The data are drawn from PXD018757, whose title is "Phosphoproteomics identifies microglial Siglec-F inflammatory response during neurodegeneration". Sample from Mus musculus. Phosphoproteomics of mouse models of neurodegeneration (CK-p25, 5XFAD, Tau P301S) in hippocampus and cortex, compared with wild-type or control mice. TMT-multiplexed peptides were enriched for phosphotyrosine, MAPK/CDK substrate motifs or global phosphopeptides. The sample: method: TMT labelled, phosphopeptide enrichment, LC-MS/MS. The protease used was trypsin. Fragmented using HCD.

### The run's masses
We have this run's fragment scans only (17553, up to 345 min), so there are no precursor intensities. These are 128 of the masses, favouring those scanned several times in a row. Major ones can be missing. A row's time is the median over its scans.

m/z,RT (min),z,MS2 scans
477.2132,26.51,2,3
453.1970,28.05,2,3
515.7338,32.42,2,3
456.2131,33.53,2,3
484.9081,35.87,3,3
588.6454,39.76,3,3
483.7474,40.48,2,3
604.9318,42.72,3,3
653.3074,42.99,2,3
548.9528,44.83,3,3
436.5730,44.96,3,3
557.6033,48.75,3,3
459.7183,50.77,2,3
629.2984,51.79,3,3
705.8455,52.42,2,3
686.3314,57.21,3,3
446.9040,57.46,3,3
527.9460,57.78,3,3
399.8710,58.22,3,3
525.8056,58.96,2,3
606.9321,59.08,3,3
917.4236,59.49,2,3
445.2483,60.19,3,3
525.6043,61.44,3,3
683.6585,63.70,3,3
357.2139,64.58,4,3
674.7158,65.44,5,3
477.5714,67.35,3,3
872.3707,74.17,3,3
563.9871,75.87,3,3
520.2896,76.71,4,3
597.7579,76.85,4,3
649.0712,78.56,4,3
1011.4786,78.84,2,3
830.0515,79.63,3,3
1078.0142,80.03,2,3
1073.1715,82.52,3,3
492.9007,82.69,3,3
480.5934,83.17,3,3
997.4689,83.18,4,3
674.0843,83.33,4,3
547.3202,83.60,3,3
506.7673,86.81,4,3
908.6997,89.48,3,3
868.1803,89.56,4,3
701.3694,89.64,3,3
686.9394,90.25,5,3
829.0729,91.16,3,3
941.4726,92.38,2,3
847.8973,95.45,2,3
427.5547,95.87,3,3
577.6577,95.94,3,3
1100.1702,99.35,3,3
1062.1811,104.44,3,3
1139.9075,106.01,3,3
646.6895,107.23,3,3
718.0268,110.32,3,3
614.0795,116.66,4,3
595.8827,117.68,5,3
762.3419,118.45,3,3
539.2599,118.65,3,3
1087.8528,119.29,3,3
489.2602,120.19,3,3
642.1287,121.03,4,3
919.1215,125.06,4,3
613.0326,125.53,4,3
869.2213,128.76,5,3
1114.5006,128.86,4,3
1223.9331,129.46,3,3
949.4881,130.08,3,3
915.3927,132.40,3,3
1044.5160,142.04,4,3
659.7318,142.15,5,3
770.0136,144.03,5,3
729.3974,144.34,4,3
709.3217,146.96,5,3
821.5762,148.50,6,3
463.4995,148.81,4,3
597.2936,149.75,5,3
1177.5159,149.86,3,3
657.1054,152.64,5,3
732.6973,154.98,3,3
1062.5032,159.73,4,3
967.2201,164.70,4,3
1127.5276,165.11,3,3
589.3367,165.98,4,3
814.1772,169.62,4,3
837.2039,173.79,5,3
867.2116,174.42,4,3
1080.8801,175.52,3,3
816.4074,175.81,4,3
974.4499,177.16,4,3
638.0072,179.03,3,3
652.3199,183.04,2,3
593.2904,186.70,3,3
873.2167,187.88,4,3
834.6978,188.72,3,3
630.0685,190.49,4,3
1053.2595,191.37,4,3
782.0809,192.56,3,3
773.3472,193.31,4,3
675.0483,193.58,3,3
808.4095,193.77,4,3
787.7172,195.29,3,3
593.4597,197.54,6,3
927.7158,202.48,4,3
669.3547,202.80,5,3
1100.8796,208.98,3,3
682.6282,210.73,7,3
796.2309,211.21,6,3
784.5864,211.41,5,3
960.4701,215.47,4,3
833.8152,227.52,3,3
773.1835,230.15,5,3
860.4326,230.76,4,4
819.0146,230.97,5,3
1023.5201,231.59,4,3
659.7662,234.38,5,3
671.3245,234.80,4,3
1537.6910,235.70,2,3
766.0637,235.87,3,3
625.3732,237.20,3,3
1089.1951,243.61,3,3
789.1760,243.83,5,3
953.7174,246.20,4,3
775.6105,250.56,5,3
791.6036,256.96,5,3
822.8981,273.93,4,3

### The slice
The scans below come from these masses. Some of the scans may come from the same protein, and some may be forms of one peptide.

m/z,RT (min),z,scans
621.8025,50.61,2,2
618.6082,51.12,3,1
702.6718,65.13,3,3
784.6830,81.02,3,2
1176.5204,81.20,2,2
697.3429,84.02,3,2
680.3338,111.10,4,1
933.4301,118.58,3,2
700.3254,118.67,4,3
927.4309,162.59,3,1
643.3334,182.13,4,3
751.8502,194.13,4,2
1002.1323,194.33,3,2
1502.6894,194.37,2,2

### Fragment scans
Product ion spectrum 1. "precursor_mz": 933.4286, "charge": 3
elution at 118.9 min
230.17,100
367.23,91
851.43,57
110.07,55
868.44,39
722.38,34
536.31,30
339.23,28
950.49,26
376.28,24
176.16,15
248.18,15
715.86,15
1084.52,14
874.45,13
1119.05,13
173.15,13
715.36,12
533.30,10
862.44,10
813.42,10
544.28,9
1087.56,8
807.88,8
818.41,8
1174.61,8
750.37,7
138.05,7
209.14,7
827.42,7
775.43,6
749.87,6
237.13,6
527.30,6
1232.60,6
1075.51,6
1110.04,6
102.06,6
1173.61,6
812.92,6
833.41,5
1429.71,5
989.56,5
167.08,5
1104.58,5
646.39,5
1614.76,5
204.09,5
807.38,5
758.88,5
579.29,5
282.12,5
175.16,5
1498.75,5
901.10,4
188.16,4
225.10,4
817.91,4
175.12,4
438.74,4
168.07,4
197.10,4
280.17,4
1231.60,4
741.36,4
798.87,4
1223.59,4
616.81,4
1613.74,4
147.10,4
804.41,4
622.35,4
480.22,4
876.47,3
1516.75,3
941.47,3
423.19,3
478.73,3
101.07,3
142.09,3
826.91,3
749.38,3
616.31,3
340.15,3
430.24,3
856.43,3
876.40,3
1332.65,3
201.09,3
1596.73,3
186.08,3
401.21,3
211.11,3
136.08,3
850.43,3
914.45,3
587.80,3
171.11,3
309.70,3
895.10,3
Marked peaks: 376.28 is y1 +K(tmt) | 536.31 is y2 +C(cam) | 722.38 is y3 +W | 851.43 is y4 +E | 950.49 is y5 +V | 1174.61 is y7 +SH | 587.80 is y7^2 | 1231.60 is y8 +G | 616.31 is y8^2 | 1332.65 is y9 +T | 1429.71 is y10 +P | 715.36 is y10^2 | 1596.73 is y11 +S(ph) | 1084.52 is y16^2 | 367.23 is b1 +(tmt)-H | 1087.56 is b7 | 544.28 is b7^2 | 833.41 is y4-18 | 579.29 is y7-17^2 | 1498.75 is y11-98 | 749.87 is y11-98^2 | 914.45 is y14-98^2 | 1075.51 is y16-18^2 | 533.30 is b3-98 | 646.39 is b4-98 | 775.43 is b5-98 | 876.47 is b6-98 | 438.74 is b6-98^2 | 478.73 is b6-18^2 | 989.56 is b7-98 | 1104.58 is b8-98 | 1613.74 is b13-98 | 807.38 is b13-98^2 | 339.23 is a1 | 197.10 is int(SH-28) | 209.14 is int(HV-28) | 225.10 is int(SH) | 237.13 is int(HV) | 282.12 is int(GSH) | 480.22 is int(PTGSH) | 102.06 is imm(E) | 110.07 is imm(H) | 230.17 is tag ion | 616.81 is y8^2+i | 715.86 is y10^2+i | 750.37 is y11-98^2+i | 807.88 is b13-98^2+i
Proposed sequence: (tmt)-HPS(ph)IETLDS(ph)PTGSHVEWC(cam)K(tmt) 0.95
From: Phosphatidylinositol-3-phosphate phosphatase MTMR1 (Mtmr1, Q9Z2C4)

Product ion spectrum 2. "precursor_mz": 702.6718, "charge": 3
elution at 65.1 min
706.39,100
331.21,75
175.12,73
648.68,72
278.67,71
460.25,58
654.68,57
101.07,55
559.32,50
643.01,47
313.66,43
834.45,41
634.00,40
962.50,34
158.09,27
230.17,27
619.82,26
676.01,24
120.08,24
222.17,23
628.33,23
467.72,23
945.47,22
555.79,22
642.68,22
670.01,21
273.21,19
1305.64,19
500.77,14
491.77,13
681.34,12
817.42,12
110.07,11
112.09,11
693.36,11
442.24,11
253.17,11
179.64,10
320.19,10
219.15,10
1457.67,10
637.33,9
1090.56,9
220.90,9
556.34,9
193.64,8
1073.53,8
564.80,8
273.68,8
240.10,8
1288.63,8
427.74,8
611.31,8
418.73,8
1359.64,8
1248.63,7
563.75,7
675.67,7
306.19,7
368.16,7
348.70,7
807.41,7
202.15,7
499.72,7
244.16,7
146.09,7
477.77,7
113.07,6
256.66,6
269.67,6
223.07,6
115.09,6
Marked peaks: 175.12 is y1 +R | 331.21 is y3 +GV | 460.25 is y4 +E | 559.32 is y5 +V | 706.39 is y6 +F | 834.45 is y7 +Q | 962.50 is y8 +Q | 1090.56 is y9 +Q | 1248.63 is y11 +GT | 1305.64 is y12 +G | 193.64 is b1^2 +(tmt)-R | 244.16 is b2^2 +T | 158.09 is y1-17 | 442.24 is y4-18 | 945.47 is y8-17 | 1073.53 is y9-17 | 1288.63 is y12-17 | 556.34 is b3-98 | 278.67 is b3-98^2 | 817.42 is b6-98 | 499.72 is b7-18^2 | 563.75 is b8-18^2 | 670.01 is p-98^3 | 681.34 is p-64^3 | 101.07 is imm(Q) | 112.09 is imm(R-17) | 120.08 is imm(F)
Proposed sequence: (tmt)-RTS(ph)M(ox)GGTQQQFVEGVR 0.90 / (tmt)-RT(ph)SM(ox)GGTQQQFVEGVR 0.10
The fragments leave the site open.
From: Catenin beta-1 (Ctnnb1, Q02248)

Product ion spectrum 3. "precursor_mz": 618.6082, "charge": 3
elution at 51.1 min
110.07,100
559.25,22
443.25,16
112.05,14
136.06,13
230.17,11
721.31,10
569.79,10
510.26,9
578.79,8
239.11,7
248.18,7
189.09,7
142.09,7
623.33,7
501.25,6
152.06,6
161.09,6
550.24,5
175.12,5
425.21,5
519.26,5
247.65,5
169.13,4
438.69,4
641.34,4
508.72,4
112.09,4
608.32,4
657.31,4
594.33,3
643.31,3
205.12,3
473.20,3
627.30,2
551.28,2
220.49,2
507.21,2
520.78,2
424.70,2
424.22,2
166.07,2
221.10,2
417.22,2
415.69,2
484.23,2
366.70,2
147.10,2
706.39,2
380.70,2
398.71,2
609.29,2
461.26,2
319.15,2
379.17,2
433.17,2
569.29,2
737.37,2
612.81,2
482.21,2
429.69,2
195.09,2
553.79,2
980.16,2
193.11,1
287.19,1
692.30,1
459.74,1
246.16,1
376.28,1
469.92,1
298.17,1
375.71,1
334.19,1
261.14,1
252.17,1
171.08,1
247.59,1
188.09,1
Marked peaks: 205.12 is y2 +SV | 287.19 is b1 +(tmt)-G | 461.26 is b3 +SS | 438.69 is b6^2 +PT(ph)H | 425.21 is y4-18 | 443.25 is b3-18 | 641.34 is b5-98 | 721.31 is b5-18 | 429.69 is b6-18^2 | 473.20 is b7-98^2 | 508.72 is b8-98^2 | 559.25 is b9-98^2 | 657.31 is b11-98^2 | 161.09 is int(TS-28) | 171.08 is int(TS-18) | 189.09 is int(TS) | 221.10 is int(HT-18) | 239.11 is int(HT) | 334.19 is int(PVH) | 110.07 is imm(H) | 230.17 is tag ion
Proposed sequence: (tmt)-GSSPT(ph)HS(ph)ATPVHTSV 0.45 / (tmt)-GSS(ph)PTHS(ph)ATPVHTSV 0.15 / (tmt)-GSSPT(ph)HSAT(ph)PVHTSV 0.10 / (tmt)-GSSPTHS(ph)AT(ph)PVHTSV 0.10 / another sequence or form 0.20
The fragments leave the site open.
From: Phosphatidylinositol-3-phosphate phosphatase MTMR1 (Mtmr1, Q9Z2C4)

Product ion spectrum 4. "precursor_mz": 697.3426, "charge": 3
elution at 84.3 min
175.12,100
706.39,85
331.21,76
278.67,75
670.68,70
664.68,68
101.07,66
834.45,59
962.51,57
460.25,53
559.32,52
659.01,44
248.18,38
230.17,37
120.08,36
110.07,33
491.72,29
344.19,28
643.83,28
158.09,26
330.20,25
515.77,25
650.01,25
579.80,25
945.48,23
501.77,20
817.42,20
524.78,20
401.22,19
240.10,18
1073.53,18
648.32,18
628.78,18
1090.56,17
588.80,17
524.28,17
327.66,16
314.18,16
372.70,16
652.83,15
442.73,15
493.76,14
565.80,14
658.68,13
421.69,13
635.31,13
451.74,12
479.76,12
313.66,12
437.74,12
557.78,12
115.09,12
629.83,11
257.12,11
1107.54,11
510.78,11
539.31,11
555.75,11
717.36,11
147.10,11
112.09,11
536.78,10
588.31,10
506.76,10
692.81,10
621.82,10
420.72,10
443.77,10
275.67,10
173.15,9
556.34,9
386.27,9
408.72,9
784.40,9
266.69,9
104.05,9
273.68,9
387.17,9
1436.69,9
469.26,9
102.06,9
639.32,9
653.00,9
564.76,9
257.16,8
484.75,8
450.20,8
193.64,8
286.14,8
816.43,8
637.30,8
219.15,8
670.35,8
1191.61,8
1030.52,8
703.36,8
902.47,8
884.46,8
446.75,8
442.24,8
Relative to scan 2, this peptide measures about 15.99 Da lighter. Shared peaks include scan 2's y1, y3, y4, y5, y6, y7, y8 and y9.
Marked peaks: 175.12 is y1 +R | 331.21 is y3 +GV | 460.25 is y4 +E | 559.32 is y5 +V | 706.39 is y6 +F | 834.45 is y7 +Q | 962.51 is y8 +Q | 1090.56 is y9 +Q | 1191.61 is y10 +T | 1436.69 is y13 +MGG | 386.27 is b1 +(tmt)-R | 193.64 is b1^2 | 327.66 is b3^2 +TS(ph) | 421.69 is b5^2 +MG | 450.20 is b6^2 +G | 564.76 is b8^2 +TQ | 628.78 is b9^2 +Q | 692.81 is b10^2 +Q | 158.09 is y1-17 | 257.16 is y2-17 | 314.18 is y3-17 | 442.24 is y4-18 | 816.43 is y7-18 | 817.42 is y7-17 | 408.72 is y7-18^2 | 945.48 is y8-17 | 1073.53 is y9-17 | 536.78 is y9-18^2 | 556.34 is b3-98 | 637.30 is b3-17 | 278.67 is b3-98^2 | 344.19 is b4-98^2 | 372.70 is b5-98^2 | 401.22 is b6-98^2 | 902.47 is b7-98 | 451.74 is b7-98^2 | 491.72 is b7-18^2 | 1030.52 is b8-98 | 515.77 is b8-98^2 | 555.75 is b8-18^2 | 579.80 is b9-98^2 | 643.83 is b10-98^2 | 717.36 is b11-98^2 | 664.68 is p-98^3 | 257.12 is int(QQ) | 286.14 is int(VEG) | 101.07 is imm(Q) | 102.06 is imm(E) | 104.05 is imm(M) | 112.09 is imm(R-17) | 120.08 is imm(F) | 230.17 is tag ion
Proposed sequence: (tmt)-RTS(ph)MGGTQQQFVEGVR 0.85 / (tmt)-RT(ph)SMGGTQQQFVEGVR 0.10
The fragments leave the site open.
From: Catenin beta-1 (Ctnnb1, Q02248)

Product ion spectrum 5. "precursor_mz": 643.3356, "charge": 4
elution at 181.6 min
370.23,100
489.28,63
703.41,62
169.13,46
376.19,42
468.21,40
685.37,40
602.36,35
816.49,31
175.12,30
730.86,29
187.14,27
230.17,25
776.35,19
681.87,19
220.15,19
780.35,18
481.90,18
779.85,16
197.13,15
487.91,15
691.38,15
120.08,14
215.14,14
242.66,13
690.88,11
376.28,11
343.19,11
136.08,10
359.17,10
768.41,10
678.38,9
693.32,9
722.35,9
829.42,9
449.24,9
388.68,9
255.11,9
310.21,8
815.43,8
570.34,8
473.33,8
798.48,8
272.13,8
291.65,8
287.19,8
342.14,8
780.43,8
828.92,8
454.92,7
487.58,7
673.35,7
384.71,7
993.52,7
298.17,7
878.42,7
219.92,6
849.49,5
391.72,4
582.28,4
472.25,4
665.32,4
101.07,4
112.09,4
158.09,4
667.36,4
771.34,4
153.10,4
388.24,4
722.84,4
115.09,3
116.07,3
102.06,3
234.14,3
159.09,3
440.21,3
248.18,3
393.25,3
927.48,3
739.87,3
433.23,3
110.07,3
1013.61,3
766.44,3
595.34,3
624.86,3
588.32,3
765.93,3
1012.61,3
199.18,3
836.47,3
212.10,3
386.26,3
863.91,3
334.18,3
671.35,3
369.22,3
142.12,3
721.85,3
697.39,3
Marked peaks: 175.12 is y1 +R | 376.19 is y3 +SN | 489.28 is y4 +L | 602.36 is y5 +L | 703.41 is y6 +T | 816.49 is y7 +L | 1012.61 is y9 +PV | 287.19 is b1 +(tmt)-G | 468.21 is b2 +T(ph) | 693.32 is b4 +PQ | 779.85 is b9^2 | 158.09 is y1-17 | 272.13 is y2-17 | 359.17 is y3-17 | 472.25 is y4-17 | 798.48 is y7-18 | 370.23 is b2-98 | 595.34 is b4-98 | 776.35 is b5-98 | 673.35 is b8-98^2 | 730.86 is b9-98^2 | 771.34 is b9-17^2 | 828.92 is b11-98^2 | 440.21 is a2 | 665.32 is a4 | 169.13 is int(PV-28) | 187.14 is int(LT-28) | 197.13 is int(PV) | 215.14 is int(LT) | 310.21 is int(PVL) | 570.34 is int(PK(tmt)D) | 588.32 is int(K(tmt)DD) | 685.37 is int(PK(tmt)DD) | 101.07 is imm(Q) | 112.09 is imm(R-17) | 230.17 is tag ion | 780.35 is b9^2+i | 829.42 is b11-98^2+i | 1013.61 is y9+i
Proposed sequence: (tmt)-GT(ph)PQT(ph)PK(tmt)DDPVLTLLSNR 0.99
From: Metal transporter CNNM1 (Cnnm1, Q0GA42)

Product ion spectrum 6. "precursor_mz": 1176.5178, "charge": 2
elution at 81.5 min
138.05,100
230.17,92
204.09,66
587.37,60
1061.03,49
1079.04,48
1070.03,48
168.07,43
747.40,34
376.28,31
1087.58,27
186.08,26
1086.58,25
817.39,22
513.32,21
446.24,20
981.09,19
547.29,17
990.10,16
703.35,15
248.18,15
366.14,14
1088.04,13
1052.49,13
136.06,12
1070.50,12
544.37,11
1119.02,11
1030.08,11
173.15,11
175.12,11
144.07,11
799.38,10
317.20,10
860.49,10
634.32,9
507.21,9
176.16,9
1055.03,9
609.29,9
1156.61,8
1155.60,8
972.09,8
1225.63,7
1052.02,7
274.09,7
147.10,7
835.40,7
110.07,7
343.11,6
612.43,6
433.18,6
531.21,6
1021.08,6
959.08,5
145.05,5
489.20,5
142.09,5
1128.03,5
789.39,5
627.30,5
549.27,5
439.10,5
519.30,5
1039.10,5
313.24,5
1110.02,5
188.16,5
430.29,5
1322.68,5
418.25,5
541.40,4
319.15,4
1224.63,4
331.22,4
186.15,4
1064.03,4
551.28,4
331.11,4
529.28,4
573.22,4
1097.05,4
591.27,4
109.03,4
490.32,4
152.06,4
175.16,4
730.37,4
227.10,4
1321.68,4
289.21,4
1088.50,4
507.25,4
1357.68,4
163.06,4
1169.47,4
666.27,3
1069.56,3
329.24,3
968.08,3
Marked peaks: 376.28 is y1 +K(tmt) | 490.32 is y2 +N | 587.37 is y3 +P | 747.40 is y4 +C(cam) | 860.49 is y5 +I | 1086.58 is y7 +PE | 627.30 is y8^2 +S(ph) | 317.20 is b1 +(tmt)-S | 446.24 is b2 +E | 547.29 is b3 +T | 634.32 is b4 +S | 835.40 is b6 +SN | 730.37 is y4-17 | 1069.56 is y7-17 | 1155.60 is y8-98 | 529.28 is b3-18 | 703.35 is b5-18 | 817.39 is b6-18 | 289.21 is a1 | 418.25 is a2 | 519.30 is a3 | 230.17 is tag ion | 1087.58 is y7+i | 1156.61 is y8-98+i
Proposed sequence: (tmt)-SETSSNPS(ph)S(ph)PEIC(cam)PNK(tmt) 0.80 / (tmt)-SETSS(ph)NPSS(ph)PEIC(cam)PNK(tmt) 0.15
The fragments leave the site open.
From: Rap1 GTPase-activating protein 2 (Rap1gap2, Q5SVL6)

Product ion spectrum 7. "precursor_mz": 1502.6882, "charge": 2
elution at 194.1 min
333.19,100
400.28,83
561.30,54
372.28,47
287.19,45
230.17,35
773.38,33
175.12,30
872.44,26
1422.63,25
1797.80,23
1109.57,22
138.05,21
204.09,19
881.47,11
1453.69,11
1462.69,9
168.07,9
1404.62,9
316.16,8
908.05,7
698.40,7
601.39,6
Marked peaks: 175.12 is y1 +R | 333.19 is y3 +GT | 561.30 is y5 +LD | 773.38 is y7 +PD | 872.44 is y8 +V | 1422.63 is y12 | 1797.80 is y15 +FLD | 287.19 is b1 +(tmt)-G | 400.28 is b2 +L | 698.40 is b5 +PSN | 316.16 is y3-17 | 1404.62 is y12-18 | 881.47 is b7-98 | 1109.57 is b9-98 | 372.28 is a2 | 1453.69 is p-98^2 | 230.17 is tag ion
Proposed sequence: (tmt)-GLPSNNS(ph)LDFLDEEYEVPDLDGTR 0.80 / (tmt)-GLPS(ph)NNSLDFLDEEYEVPDLDGTR 0.10
The fragments leave the site open.
From: cGMP-dependent 3',5'-cyclic phosphodiesterase (Pde2a, Q922S4)

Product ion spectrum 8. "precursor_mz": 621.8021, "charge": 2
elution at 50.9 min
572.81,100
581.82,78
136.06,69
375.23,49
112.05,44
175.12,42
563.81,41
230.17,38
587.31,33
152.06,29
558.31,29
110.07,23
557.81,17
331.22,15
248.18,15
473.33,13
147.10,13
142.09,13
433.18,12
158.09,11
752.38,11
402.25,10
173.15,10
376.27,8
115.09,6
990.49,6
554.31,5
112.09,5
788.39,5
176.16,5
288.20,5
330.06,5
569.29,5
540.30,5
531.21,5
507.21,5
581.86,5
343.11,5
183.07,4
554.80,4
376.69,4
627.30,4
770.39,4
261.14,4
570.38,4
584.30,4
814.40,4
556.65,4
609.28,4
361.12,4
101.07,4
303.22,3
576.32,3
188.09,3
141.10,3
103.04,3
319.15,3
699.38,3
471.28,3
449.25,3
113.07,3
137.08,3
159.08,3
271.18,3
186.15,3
Marked peaks: 175.12 is y1 +R | 288.20 is y2 +L | 375.23 is y3 +S | 587.31 is y5 +PD | 331.22 is b1 +(tmt)-T | 402.25 is b2 +A | 158.09 is y1-17 | 271.18 is y2-17 | 814.40 is y8-98 | 471.28 is b3-18 | 558.31 is b4-98 | 770.39 is b6-98 | 303.22 is a1 | 572.81 is p-98^2 | 112.09 is imm(R-17) | 230.17 is tag ion
Proposed sequence: (tmt)-TASS(ph)PDSLR 0.75 / (tmt)-TAS(ph)SPDSLR 0.25
The fragments leave the site open.
From: Plexin-A1 (Plxna1, P70206)

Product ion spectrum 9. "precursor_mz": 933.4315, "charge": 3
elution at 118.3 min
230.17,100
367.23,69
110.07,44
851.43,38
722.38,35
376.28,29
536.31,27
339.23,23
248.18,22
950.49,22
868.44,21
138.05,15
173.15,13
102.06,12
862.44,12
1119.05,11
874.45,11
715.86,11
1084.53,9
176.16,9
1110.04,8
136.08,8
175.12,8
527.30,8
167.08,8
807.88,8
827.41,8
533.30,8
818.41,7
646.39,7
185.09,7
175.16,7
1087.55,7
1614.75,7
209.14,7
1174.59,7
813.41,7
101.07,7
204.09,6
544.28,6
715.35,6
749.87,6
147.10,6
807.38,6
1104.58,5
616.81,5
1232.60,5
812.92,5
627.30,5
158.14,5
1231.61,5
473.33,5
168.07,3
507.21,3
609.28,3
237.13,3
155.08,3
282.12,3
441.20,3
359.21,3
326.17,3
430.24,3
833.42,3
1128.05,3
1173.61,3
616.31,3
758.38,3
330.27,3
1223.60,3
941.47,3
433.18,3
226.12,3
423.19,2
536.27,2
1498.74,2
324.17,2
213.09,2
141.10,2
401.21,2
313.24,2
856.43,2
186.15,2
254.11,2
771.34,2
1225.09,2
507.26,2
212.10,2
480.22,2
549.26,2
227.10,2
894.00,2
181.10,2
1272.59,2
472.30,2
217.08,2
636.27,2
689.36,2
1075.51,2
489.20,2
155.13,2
The same precursor as scan 1. The peaks in common include scan 1's y2, y3, y4, y5, y7, y8, y8^2 and y10^2.
Marked peaks: 376.28 is y1 +K(tmt) | 536.31 is y2 +C(cam) | 722.38 is y3 +W | 851.43 is y4 +E | 950.49 is y5 +V | 1174.59 is y7 +SH | 1231.61 is y8 +G | 616.31 is y8^2 | 715.35 is y10^2 +PT | 367.23 is b1 +(tmt)-H | 1087.55 is b7 | 833.42 is y4-18 | 1498.74 is y11-98 | 749.87 is y11-98^2 | 533.30 is b3-98 | 646.39 is b4-98 | 1104.58 is b8-98 | 807.38 is b13-98^2 | 339.23 is a1 | 209.14 is int(HV-28) | 237.13 is int(HV) | 282.12 is int(GSH) | 324.17 is int(SHV) | 480.22 is int(PTGSH) | 102.06 is imm(E) | 110.07 is imm(H) | 230.17 is tag ion | 715.86 is y10^2+i | 807.88 is b13-98^2+i
Proposed sequence: (tmt)-HPS(ph)IETLDS(ph)PTGSHVEWC(cam)K(tmt) 0.75 / (tmt)-HPSIET(ph)LDS(ph)PTGSHVEWC(cam)K(tmt) 0.25
The fragments leave the site open.
From: Phosphatidylinositol-3-phosphate phosphatase MTMR1 (Mtmr1, Q9Z2C4)

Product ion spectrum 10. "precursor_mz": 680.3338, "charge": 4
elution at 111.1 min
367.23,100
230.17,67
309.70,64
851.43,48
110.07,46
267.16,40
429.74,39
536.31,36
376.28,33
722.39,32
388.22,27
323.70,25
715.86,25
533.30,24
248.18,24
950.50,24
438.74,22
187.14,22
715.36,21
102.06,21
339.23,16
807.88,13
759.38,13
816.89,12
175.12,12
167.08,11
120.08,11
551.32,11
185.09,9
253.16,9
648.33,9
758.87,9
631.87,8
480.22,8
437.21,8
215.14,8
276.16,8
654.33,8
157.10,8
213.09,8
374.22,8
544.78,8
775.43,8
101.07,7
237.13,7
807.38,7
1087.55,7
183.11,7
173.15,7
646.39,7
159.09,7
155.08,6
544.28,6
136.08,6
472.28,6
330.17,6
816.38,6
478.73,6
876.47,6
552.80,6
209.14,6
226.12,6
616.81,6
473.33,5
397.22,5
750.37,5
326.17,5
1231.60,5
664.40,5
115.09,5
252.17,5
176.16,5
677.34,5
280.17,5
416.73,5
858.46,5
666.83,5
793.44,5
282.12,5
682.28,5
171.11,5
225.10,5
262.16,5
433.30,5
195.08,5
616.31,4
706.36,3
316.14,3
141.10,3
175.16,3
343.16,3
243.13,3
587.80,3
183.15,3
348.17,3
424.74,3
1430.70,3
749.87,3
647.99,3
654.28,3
Compared with scan 1, the neutral mass is about 79.96 Da lighter. Shared peaks include scan 1's y2, y3, y4, y5, y7^2, y8, y8^2 and y10^2.
Marked peaks: 376.28 is y1 +K(tmt) | 536.31 is y2 +C(cam) | 722.39 is y3 +W | 851.43 is y4 +E | 950.50 is y5 +V | 587.80 is y7^2 +SH | 1231.60 is y8 +G | 616.31 is y8^2 | 666.83 is y9^2 +T | 715.36 is y10^2 +P | 758.87 is y11^2 +S | 367.23 is b1 +(tmt)-H | 316.14 is b3^2 +PS(ph) | 437.21 is b5^2 +IE | 1087.55 is b7 +TL | 816.38 is b13^2 | 706.36 is y10-18^2 | 749.87 is y11-18^2 | 750.37 is y11-17^2 | 533.30 is b3-98 | 267.16 is b3-98^2 | 646.39 is b4-98 | 323.70 is b4-98^2 | 775.43 is b5-98 | 388.22 is b5-98^2 | 876.47 is b6-98 | 438.74 is b6-98^2 | 478.73 is b6-18^2 | 552.80 is b8-98^2 | 807.38 is b13-18^2 | 339.23 is a1 | 157.10 is int(SP-28) | 167.08 is int(SP-18) | 185.09 is int(SP) | 187.14 is int(TL-28) | 209.14 is int(HV-28) | 215.14 is int(TL) | 225.10 is int(SH) | 237.13 is int(HV) | 243.13 is int(IE) | 282.12 is int(GSH) | 330.17 is int(TLD) | 343.16 is int(SPTG) | 480.22 is int(PTGSH) | 102.06 is imm(E) | 110.07 is imm(H) | 159.09 is imm(W) | 230.17 is tag ion | 616.81 is y8^2+i | 715.86 is y10^2+i | 759.38 is y11^2+i | 807.88 is b13-18^2+i
Proposed sequence: (tmt)-HPS(ph)IETLDSPTGSHVEWC(cam)K(tmt) 0.65 / (tmt)-HPSIET(ph)LDSPTGSHVEWC(cam)K(tmt) 0.30
The fragments leave the site open.
From: Phosphatidylinositol-3-phosphate phosphatase MTMR1 (Mtmr1, Q9Z2C4)

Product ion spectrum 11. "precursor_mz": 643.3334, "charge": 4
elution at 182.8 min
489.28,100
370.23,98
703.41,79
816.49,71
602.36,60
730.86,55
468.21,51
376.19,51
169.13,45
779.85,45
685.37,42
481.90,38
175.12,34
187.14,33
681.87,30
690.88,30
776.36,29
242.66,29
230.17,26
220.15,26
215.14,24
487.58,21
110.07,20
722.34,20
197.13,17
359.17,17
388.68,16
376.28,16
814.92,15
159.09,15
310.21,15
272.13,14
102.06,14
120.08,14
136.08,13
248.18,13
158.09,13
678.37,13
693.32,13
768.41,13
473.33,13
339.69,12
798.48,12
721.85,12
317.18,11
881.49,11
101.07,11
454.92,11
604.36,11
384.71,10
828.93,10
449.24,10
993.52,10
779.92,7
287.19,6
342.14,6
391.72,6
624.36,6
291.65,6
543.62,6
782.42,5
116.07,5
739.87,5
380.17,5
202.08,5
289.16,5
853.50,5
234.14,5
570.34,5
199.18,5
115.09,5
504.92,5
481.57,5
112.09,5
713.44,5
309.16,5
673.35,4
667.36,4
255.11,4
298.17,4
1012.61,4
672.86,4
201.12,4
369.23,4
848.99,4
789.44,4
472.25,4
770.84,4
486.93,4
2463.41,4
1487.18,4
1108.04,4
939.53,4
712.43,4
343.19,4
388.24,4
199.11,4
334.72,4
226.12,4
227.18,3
The same precursor as scan 5. Recurring here: scan 5's b9^2, y1, y3, y4, y5, y6, y7 and y9.
Marked peaks: 175.12 is y1 +R | 289.16 is y2 +N | 376.19 is y3 +S | 489.28 is y4 +L | 602.36 is y5 +L | 703.41 is y6 +T | 816.49 is y7 +L | 1012.61 is y9 +PV | 848.99 is y13^2 | 287.19 is b1 +(tmt)-G | 468.21 is b2 +T(ph) | 693.32 is b4 +PQ | 722.34 is b8^2 | 779.85 is b9^2 +D | 158.09 is y1-17 | 272.13 is y2-17 | 359.17 is y3-17 | 472.25 is y4-17 | 798.48 is y7-18 | 370.23 is b2-98 | 776.36 is b5-98 | 673.35 is b8-98^2 | 730.86 is b9-98^2 | 770.84 is b9-18^2 | 828.93 is b11-98^2 | 169.13 is int(PV-28) | 187.14 is int(LT-28) | 197.13 is int(PV) | 199.18 is int(LL-28) | 201.12 is int(LS) | 202.08 is int(SN) | 215.14 is int(LT) | 226.12 is int(PQ) | 227.18 is int(LL) | 310.21 is int(PVL) | 570.34 is int(PK(tmt)D) | 685.37 is int(PK(tmt)DD) | 782.42 is int(PK(tmt)DDP) | 881.49 is int(PK(tmt)DDPV) | 101.07 is imm(Q) | 112.09 is imm(R-17) | 230.17 is tag ion
Proposed sequence: (tmt)-GT(ph)PQT(ph)PK(tmt)DDPVLTLLSNR 0.99
From: Metal transporter CNNM1 (Cnnm1, Q0GA42)

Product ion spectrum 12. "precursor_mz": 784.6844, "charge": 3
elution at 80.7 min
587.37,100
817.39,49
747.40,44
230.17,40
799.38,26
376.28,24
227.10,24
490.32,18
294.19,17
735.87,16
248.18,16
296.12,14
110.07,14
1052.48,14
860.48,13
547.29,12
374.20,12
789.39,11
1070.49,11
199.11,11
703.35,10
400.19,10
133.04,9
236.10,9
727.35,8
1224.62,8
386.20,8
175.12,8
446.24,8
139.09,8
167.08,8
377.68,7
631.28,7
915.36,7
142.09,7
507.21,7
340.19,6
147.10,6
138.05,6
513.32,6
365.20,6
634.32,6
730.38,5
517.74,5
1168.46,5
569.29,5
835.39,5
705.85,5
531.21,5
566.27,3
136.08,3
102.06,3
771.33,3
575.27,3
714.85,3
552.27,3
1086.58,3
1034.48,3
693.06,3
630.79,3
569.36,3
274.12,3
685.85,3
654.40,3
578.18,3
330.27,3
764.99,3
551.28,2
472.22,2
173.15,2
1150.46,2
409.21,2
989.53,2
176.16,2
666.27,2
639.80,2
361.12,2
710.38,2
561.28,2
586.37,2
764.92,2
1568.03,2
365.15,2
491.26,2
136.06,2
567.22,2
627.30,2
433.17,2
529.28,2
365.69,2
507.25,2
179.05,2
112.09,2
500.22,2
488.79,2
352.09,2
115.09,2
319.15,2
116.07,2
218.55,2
Marked peaks: 376.28 is y1 +K(tmt) | 490.32 is y2 +N | 587.37 is y3 +P | 294.19 is y3^2 | 747.40 is y4 +C(cam) | 374.20 is y4^2 | 860.48 is y5 +I | 989.53 is y6 +E | 1086.58 is y7 +P | 627.30 is y8^2 +S(ph) | 446.24 is b2 +(tmt)-SE | 547.29 is b3 +T | 634.32 is b4 +S | 915.36 is b6 +S(ph)N | 569.36 is y3-18 | 730.38 is y4-17 | 365.69 is y4-17^2 | 529.28 is b3-18 | 703.35 is b5-98 | 817.39 is b6-98 | 1168.46 is b9-98 | 199.11 is int(PE-28) | 227.10 is int(PE) | 274.12 is int(IC(cam)) | 340.19 is int(PEI) | 352.09 is int(PSS(ph)) | 578.18 is int(PSS(ph)PE) | 102.06 is imm(E) | 133.04 is imm(C(cam)) | 230.17 is tag ion
Proposed sequence: (tmt)-SETSS(ph)NPSS(ph)PEIC(cam)PNK(tmt) 0.75 / (tmt)-SETSS(ph)NPS(ph)SPEIC(cam)PNK(tmt) 0.10 / (tmt)-SETSSNPS(ph)S(ph)PEIC(cam)PNK(tmt) 0.10
The fragments leave the site open.
From: Rap1 GTPase-activating protein 2 (Rap1gap2, Q5SVL6)

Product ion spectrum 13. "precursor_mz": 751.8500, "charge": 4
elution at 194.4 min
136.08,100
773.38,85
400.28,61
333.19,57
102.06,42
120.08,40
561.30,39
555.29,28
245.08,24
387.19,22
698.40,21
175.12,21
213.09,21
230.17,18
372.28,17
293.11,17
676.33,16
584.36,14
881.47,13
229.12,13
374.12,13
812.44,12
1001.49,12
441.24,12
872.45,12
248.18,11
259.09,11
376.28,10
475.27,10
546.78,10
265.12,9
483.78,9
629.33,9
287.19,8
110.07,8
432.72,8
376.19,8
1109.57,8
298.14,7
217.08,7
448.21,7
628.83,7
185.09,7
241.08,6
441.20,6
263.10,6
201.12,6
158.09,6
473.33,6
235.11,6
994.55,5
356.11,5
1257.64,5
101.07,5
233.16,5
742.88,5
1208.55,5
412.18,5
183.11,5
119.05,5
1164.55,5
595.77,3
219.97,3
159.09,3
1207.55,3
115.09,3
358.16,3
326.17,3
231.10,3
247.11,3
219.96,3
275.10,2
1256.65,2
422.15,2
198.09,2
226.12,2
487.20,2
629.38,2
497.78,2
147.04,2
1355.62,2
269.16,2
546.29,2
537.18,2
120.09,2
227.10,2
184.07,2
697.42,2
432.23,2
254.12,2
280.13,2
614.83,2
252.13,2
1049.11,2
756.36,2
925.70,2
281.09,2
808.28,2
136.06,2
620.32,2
Marked peaks: 175.12 is y1 +R | 333.19 is y3 +GT | 448.21 is y4 +D | 561.30 is y5 +L | 676.33 is y6 +D | 773.38 is y7 +P | 387.19 is y7^2 | 872.45 is y8 +V | 1001.49 is y9 +E | 1164.55 is y10 +Y | 287.19 is b1 +(tmt)-G | 400.28 is b2 +L | 584.36 is b4 +PS | 698.40 is b5 +N | 812.44 is b6 +N | 1207.55 is b9 +S(ph)LD | 158.09 is y1-17 | 756.36 is y7-17 | 881.47 is b7-98 | 994.55 is b8-98 | 1109.57 is b9-98 | 1256.65 is b10-98 | 372.28 is a2 | 185.09 is int(PS) | 201.12 is int(LD-28) | 213.09 is int(PD) | 217.08 is int(DE-28) | 229.12 is int(LD) | 231.10 is int(EE-28) | 235.11 is int(DF-28) | 241.08 is int(EE-18) | 245.08 is int(DE) | 259.09 is int(EE) | 263.10 is int(DF) | 265.12 is int(EY-28) | 275.10 is int(EY-18) | 281.09 is int(S(ph)L) | 293.11 is int(EY) | 326.17 is int(EVP) | 356.11 is int(DEE-18) | 358.16 is int(LDE) | 374.12 is int(DEE) | 376.19 is int(LDF) | 422.15 is int(EEY) | 441.20 is int(EVPD) | 487.20 is int(LDEE) | 537.18 is int(DEEY) | 102.06 is imm(E) | 120.08 is imm(F) | 136.08 is imm(Y) | 230.17 is tag ion
Proposed sequence: (tmt)-GLPSNNS(ph)LDFLDEEYEVPDLDGTR 0.99
From: cGMP-dependent 3',5'-cyclic phosphodiesterase (Pde2a, Q922S4)

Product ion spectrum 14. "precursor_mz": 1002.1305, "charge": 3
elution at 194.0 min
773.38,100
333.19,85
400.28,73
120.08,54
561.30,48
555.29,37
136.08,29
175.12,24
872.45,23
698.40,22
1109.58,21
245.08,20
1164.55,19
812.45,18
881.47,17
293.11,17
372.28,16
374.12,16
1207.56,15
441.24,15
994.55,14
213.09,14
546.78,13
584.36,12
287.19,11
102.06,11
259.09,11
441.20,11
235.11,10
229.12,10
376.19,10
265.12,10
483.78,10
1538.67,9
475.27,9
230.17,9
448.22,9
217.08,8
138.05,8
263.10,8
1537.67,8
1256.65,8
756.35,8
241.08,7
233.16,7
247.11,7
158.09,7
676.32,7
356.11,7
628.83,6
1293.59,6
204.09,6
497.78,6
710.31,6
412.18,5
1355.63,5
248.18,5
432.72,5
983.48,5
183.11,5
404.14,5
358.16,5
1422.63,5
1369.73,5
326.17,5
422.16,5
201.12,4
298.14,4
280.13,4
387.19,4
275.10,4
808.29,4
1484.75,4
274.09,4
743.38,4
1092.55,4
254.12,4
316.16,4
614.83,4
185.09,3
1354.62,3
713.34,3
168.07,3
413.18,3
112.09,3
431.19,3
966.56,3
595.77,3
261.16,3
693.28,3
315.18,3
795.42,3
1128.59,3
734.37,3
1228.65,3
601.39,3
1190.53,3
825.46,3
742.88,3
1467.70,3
Same neutral mass as scan 13, in a different charge state and at about the same time. Shared peaks include that scan's y3, y4, y5, y6, y7, y7^2, y8 and y10.
Marked peaks: 175.12 is y1 +R | 333.19 is y3 +GT | 448.22 is y4 +D | 561.30 is y5 +L | 676.32 is y6 +D | 773.38 is y7 +P | 387.19 is y7^2 | 872.45 is y8 +V | 1164.55 is y10 +YE | 1293.59 is y11 +E | 1422.63 is y12 +E | 1537.67 is y13 +D | 287.19 is b1 +(tmt)-G | 400.28 is b2 +L | 584.36 is b4 +PS | 698.40 is b5 +N | 812.45 is b6 +N | 1207.56 is b9 +S(ph)LD | 1354.62 is b10 +F | 1467.70 is b11 +L | 158.09 is y1-17 | 315.18 is y3-18 | 316.16 is y3-17 | 431.19 is y4-17 | 756.35 is y7-17 | 983.48 is y9-18 | 795.42 is b6-17 | 881.47 is b7-98 | 994.55 is b8-98 | 1109.58 is b9-98 | 1190.53 is b9-17 | 1256.65 is b10-98 | 1369.73 is b11-98 | 1484.75 is b12-98 | 372.28 is a2 | 185.09 is int(PS) | 201.12 is int(LD-28) | 213.09 is int(PD) | 217.08 is int(DE-28) | 229.12 is int(LD) | 233.16 is int(FL-28) | 235.11 is int(DF-28) | 241.08 is int(EE-18) | 245.08 is int(DE) | 259.09 is int(EE) | 261.16 is int(FL) | 263.10 is int(DF) | 265.12 is int(EY-28) | 275.10 is int(EY-18) | 293.11 is int(EY) | 326.17 is int(EVP) | 356.11 is int(DEE-18) | 358.16 is int(LDE) | 374.12 is int(DEE) | 376.19 is int(LDF) | 404.14 is int(EEY-18) | 413.18 is int(PSNN) | 422.16 is int(EEY) | 441.20 is int(EVPD) | 102.06 is imm(E) | 112.09 is imm(R-17) | 120.08 is imm(F) | 136.08 is imm(Y) | 230.17 is tag ion | 1538.67 is y13+i
Proposed sequence: (tmt)-GLPSNNS(ph)LDFLDEEYEVPDLDGTR 0.99
From: cGMP-dependent 3',5'-cyclic phosphodiesterase (Pde2a, Q922S4)

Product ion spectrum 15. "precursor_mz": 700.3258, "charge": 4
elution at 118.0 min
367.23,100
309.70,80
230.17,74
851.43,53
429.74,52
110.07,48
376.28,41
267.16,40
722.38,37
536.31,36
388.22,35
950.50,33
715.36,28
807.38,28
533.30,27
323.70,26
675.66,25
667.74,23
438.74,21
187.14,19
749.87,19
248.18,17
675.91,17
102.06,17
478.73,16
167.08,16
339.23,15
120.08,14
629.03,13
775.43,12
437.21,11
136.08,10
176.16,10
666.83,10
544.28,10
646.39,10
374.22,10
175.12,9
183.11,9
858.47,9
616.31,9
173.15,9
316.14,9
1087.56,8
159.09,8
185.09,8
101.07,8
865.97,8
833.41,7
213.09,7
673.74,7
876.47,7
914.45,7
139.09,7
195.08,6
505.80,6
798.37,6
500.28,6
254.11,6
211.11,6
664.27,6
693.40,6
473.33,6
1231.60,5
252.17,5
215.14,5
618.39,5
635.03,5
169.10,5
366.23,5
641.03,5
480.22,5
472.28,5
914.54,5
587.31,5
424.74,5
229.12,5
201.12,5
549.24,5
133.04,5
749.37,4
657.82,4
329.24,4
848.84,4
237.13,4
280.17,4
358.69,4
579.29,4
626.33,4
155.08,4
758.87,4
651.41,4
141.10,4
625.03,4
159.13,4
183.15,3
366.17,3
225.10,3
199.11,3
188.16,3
The same neutral mass as scan 1, in a different charge state. Recurring here: that scan's y1, y2, y3, y4, y5, y8, y8^2 and y10^2.
Marked peaks: 376.28 is y1 +K(tmt) | 536.31 is y2 +C(cam) | 722.38 is y3 +W | 851.43 is y4 +E | 950.50 is y5 +V | 1231.60 is y8 +GSH | 616.31 is y8^2 | 666.83 is y9^2 +T | 715.36 is y10^2 +P | 367.23 is b1 +(tmt)-H | 316.14 is b3^2 +PS(ph) | 437.21 is b5^2 +IE | 833.41 is y4-18 | 657.82 is y9-18^2 | 749.87 is y11-98^2 | 914.45 is y14-98^2 | 533.30 is b3-98 | 267.16 is b3-98^2 | 646.39 is b4-98 | 323.70 is b4-98^2 | 775.43 is b5-98 | 388.22 is b5-98^2 | 876.47 is b6-98 | 438.74 is b6-98^2 | 478.73 is b6-18^2 | 339.23 is a1 | 187.14 is int(TL-28) | 199.11 is int(PT) | 201.12 is int(LD-28) | 215.14 is int(TL) | 225.10 is int(SH) | 229.12 is int(LD) | 237.13 is int(HV) | 366.17 is int(HVE) | 480.22 is int(PTGSH) | 579.29 is int(PTGSHV) | 102.06 is imm(E) | 110.07 is imm(H) | 133.04 is imm(C(cam)) | 159.09 is imm(W) | 230.17 is tag ion
Proposed sequence: (tmt)-HPS(ph)IETLDS(ph)PTGSHVEWC(cam)K(tmt) 0.98
From: Phosphatidylinositol-3-phosphate phosphatase MTMR1 (Mtmr1, Q9Z2C4)

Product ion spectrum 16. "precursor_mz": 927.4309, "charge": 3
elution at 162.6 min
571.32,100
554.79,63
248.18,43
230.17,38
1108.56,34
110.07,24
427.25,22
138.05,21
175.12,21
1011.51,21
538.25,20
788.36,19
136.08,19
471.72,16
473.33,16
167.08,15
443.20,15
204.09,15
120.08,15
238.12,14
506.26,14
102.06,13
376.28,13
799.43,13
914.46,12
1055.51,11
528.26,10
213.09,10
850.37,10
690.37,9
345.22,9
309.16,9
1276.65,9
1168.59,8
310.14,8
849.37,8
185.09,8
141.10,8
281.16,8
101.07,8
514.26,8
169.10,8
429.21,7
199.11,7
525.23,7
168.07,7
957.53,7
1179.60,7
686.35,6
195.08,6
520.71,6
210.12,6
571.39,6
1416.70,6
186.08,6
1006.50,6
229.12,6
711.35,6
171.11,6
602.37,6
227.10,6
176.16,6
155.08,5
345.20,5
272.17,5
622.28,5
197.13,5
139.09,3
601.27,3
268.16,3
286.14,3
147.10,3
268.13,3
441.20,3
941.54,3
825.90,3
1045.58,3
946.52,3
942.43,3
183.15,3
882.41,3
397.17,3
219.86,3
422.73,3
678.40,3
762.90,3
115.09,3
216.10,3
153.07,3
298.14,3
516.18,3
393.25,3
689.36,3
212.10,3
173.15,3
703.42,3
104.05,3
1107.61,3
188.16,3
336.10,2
Marked peaks: 175.12 is y1 +R | 345.22 is y3 +AV | 571.32 is y5 +PE | 686.35 is y6 +D | 799.43 is y7 +L | 914.46 is y8 +D | 1011.51 is y9 +P | 506.26 is y9^2 | 1108.56 is y10 +P | 554.79 is y10^2 | 1179.60 is y11 +A | 1276.65 is y12 +P | 397.17 is b1 +(tmt)-S(ph) | 525.23 is b2 +Q | 622.28 is b3 +P | 1416.70 is y14-98 | 427.25 is b2-98 | 788.36 is b5-98 | 942.43 is b7-98 | 1055.51 is b8-98 | 1168.59 is b9-98 | 268.16 is int(PGL) | 298.14 is int(PEA) | 310.14 is int(PPD) | 336.10 is int(AS(ph)P) | 441.20 is int(PDLD) | 516.18 is int(PPS(ph)PG) | 538.25 is int(PPDLD) | 101.07 is imm(Q) | 102.06 is imm(E) | 230.17 is tag ion
Proposed sequence: (tmt)-S(ph)QPPS(ph)PGLIAS(ph)PAPPDLDPEAVR 0.98
From: Rootletin (Crocc, Q8CJ40)

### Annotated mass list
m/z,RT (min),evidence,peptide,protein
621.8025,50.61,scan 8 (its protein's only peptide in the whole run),(tmt)-TASS(ph)PDSLR (site uncertain),Plxna1 (rests on one peptide)
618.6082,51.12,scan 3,(tmt)-GSSPT(ph)HS(ph)ATPVHTSV (site uncertain),Mtmr1
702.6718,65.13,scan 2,(tmt)-RTS(ph)M(ox)GGTQQQFVEGVR (site uncertain),Ctnnb1
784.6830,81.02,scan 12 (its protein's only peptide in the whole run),(tmt)-SETSS(ph)NPSS(ph)PEIC(cam)PNK(tmt) (site uncertain),Rap1gap2 (rests on one peptide)
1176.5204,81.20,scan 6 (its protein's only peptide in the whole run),(tmt)-SETSSNPS(ph)S(ph)PEIC(cam)PNK(tmt) (site uncertain),Rap1gap2 (rests on one peptide)
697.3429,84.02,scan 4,(tmt)-RTS(ph)MGGTQQQFVEGVR (site uncertain),Ctnnb1
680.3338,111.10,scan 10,(tmt)-HPS(ph)IETLDSPTGSHVEWC(cam)K(tmt) (site uncertain),Mtmr1
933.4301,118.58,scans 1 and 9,(tmt)-HPS(ph)IETLDS(ph)PTGSHVEWC(cam)K(tmt),Mtmr1
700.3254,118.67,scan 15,(tmt)-HPS(ph)IETLDS(ph)PTGSHVEWC(cam)K(tmt),Mtmr1
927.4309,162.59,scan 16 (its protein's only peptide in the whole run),(tmt)-S(ph)QPPS(ph)PGLIAS(ph)PAPPDLDPEAVR,Crocc (rests on one peptide)
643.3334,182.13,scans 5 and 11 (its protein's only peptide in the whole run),(tmt)-GT(ph)PQT(ph)PK(tmt)DDPVLTLLSNR,Cnnm1 (rests on one peptide)
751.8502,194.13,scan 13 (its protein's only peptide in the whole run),(tmt)-GLPSNNS(ph)LDFLDEEYEVPDLDGTR,Pde2a (rests on one peptide)
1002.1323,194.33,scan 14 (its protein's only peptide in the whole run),(tmt)-GLPSNNS(ph)LDFLDEEYEVPDLDGTR,Pde2a (rests on one peptide)
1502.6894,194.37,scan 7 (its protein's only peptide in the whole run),(tmt)-GLPSNNS(ph)LDFLDEEYEVPDLDGTR (site uncertain),Pde2a (rests on one peptide)

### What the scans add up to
- Scans 1, 3, 9, 10 and 15: 2 peptides of Phosphatidylinositol-3-phosphate phosphatase MTMR1 (Mtmr1, Q9Z2C4). These scans cover residues 45-63 and 655-669 of its 669 residues.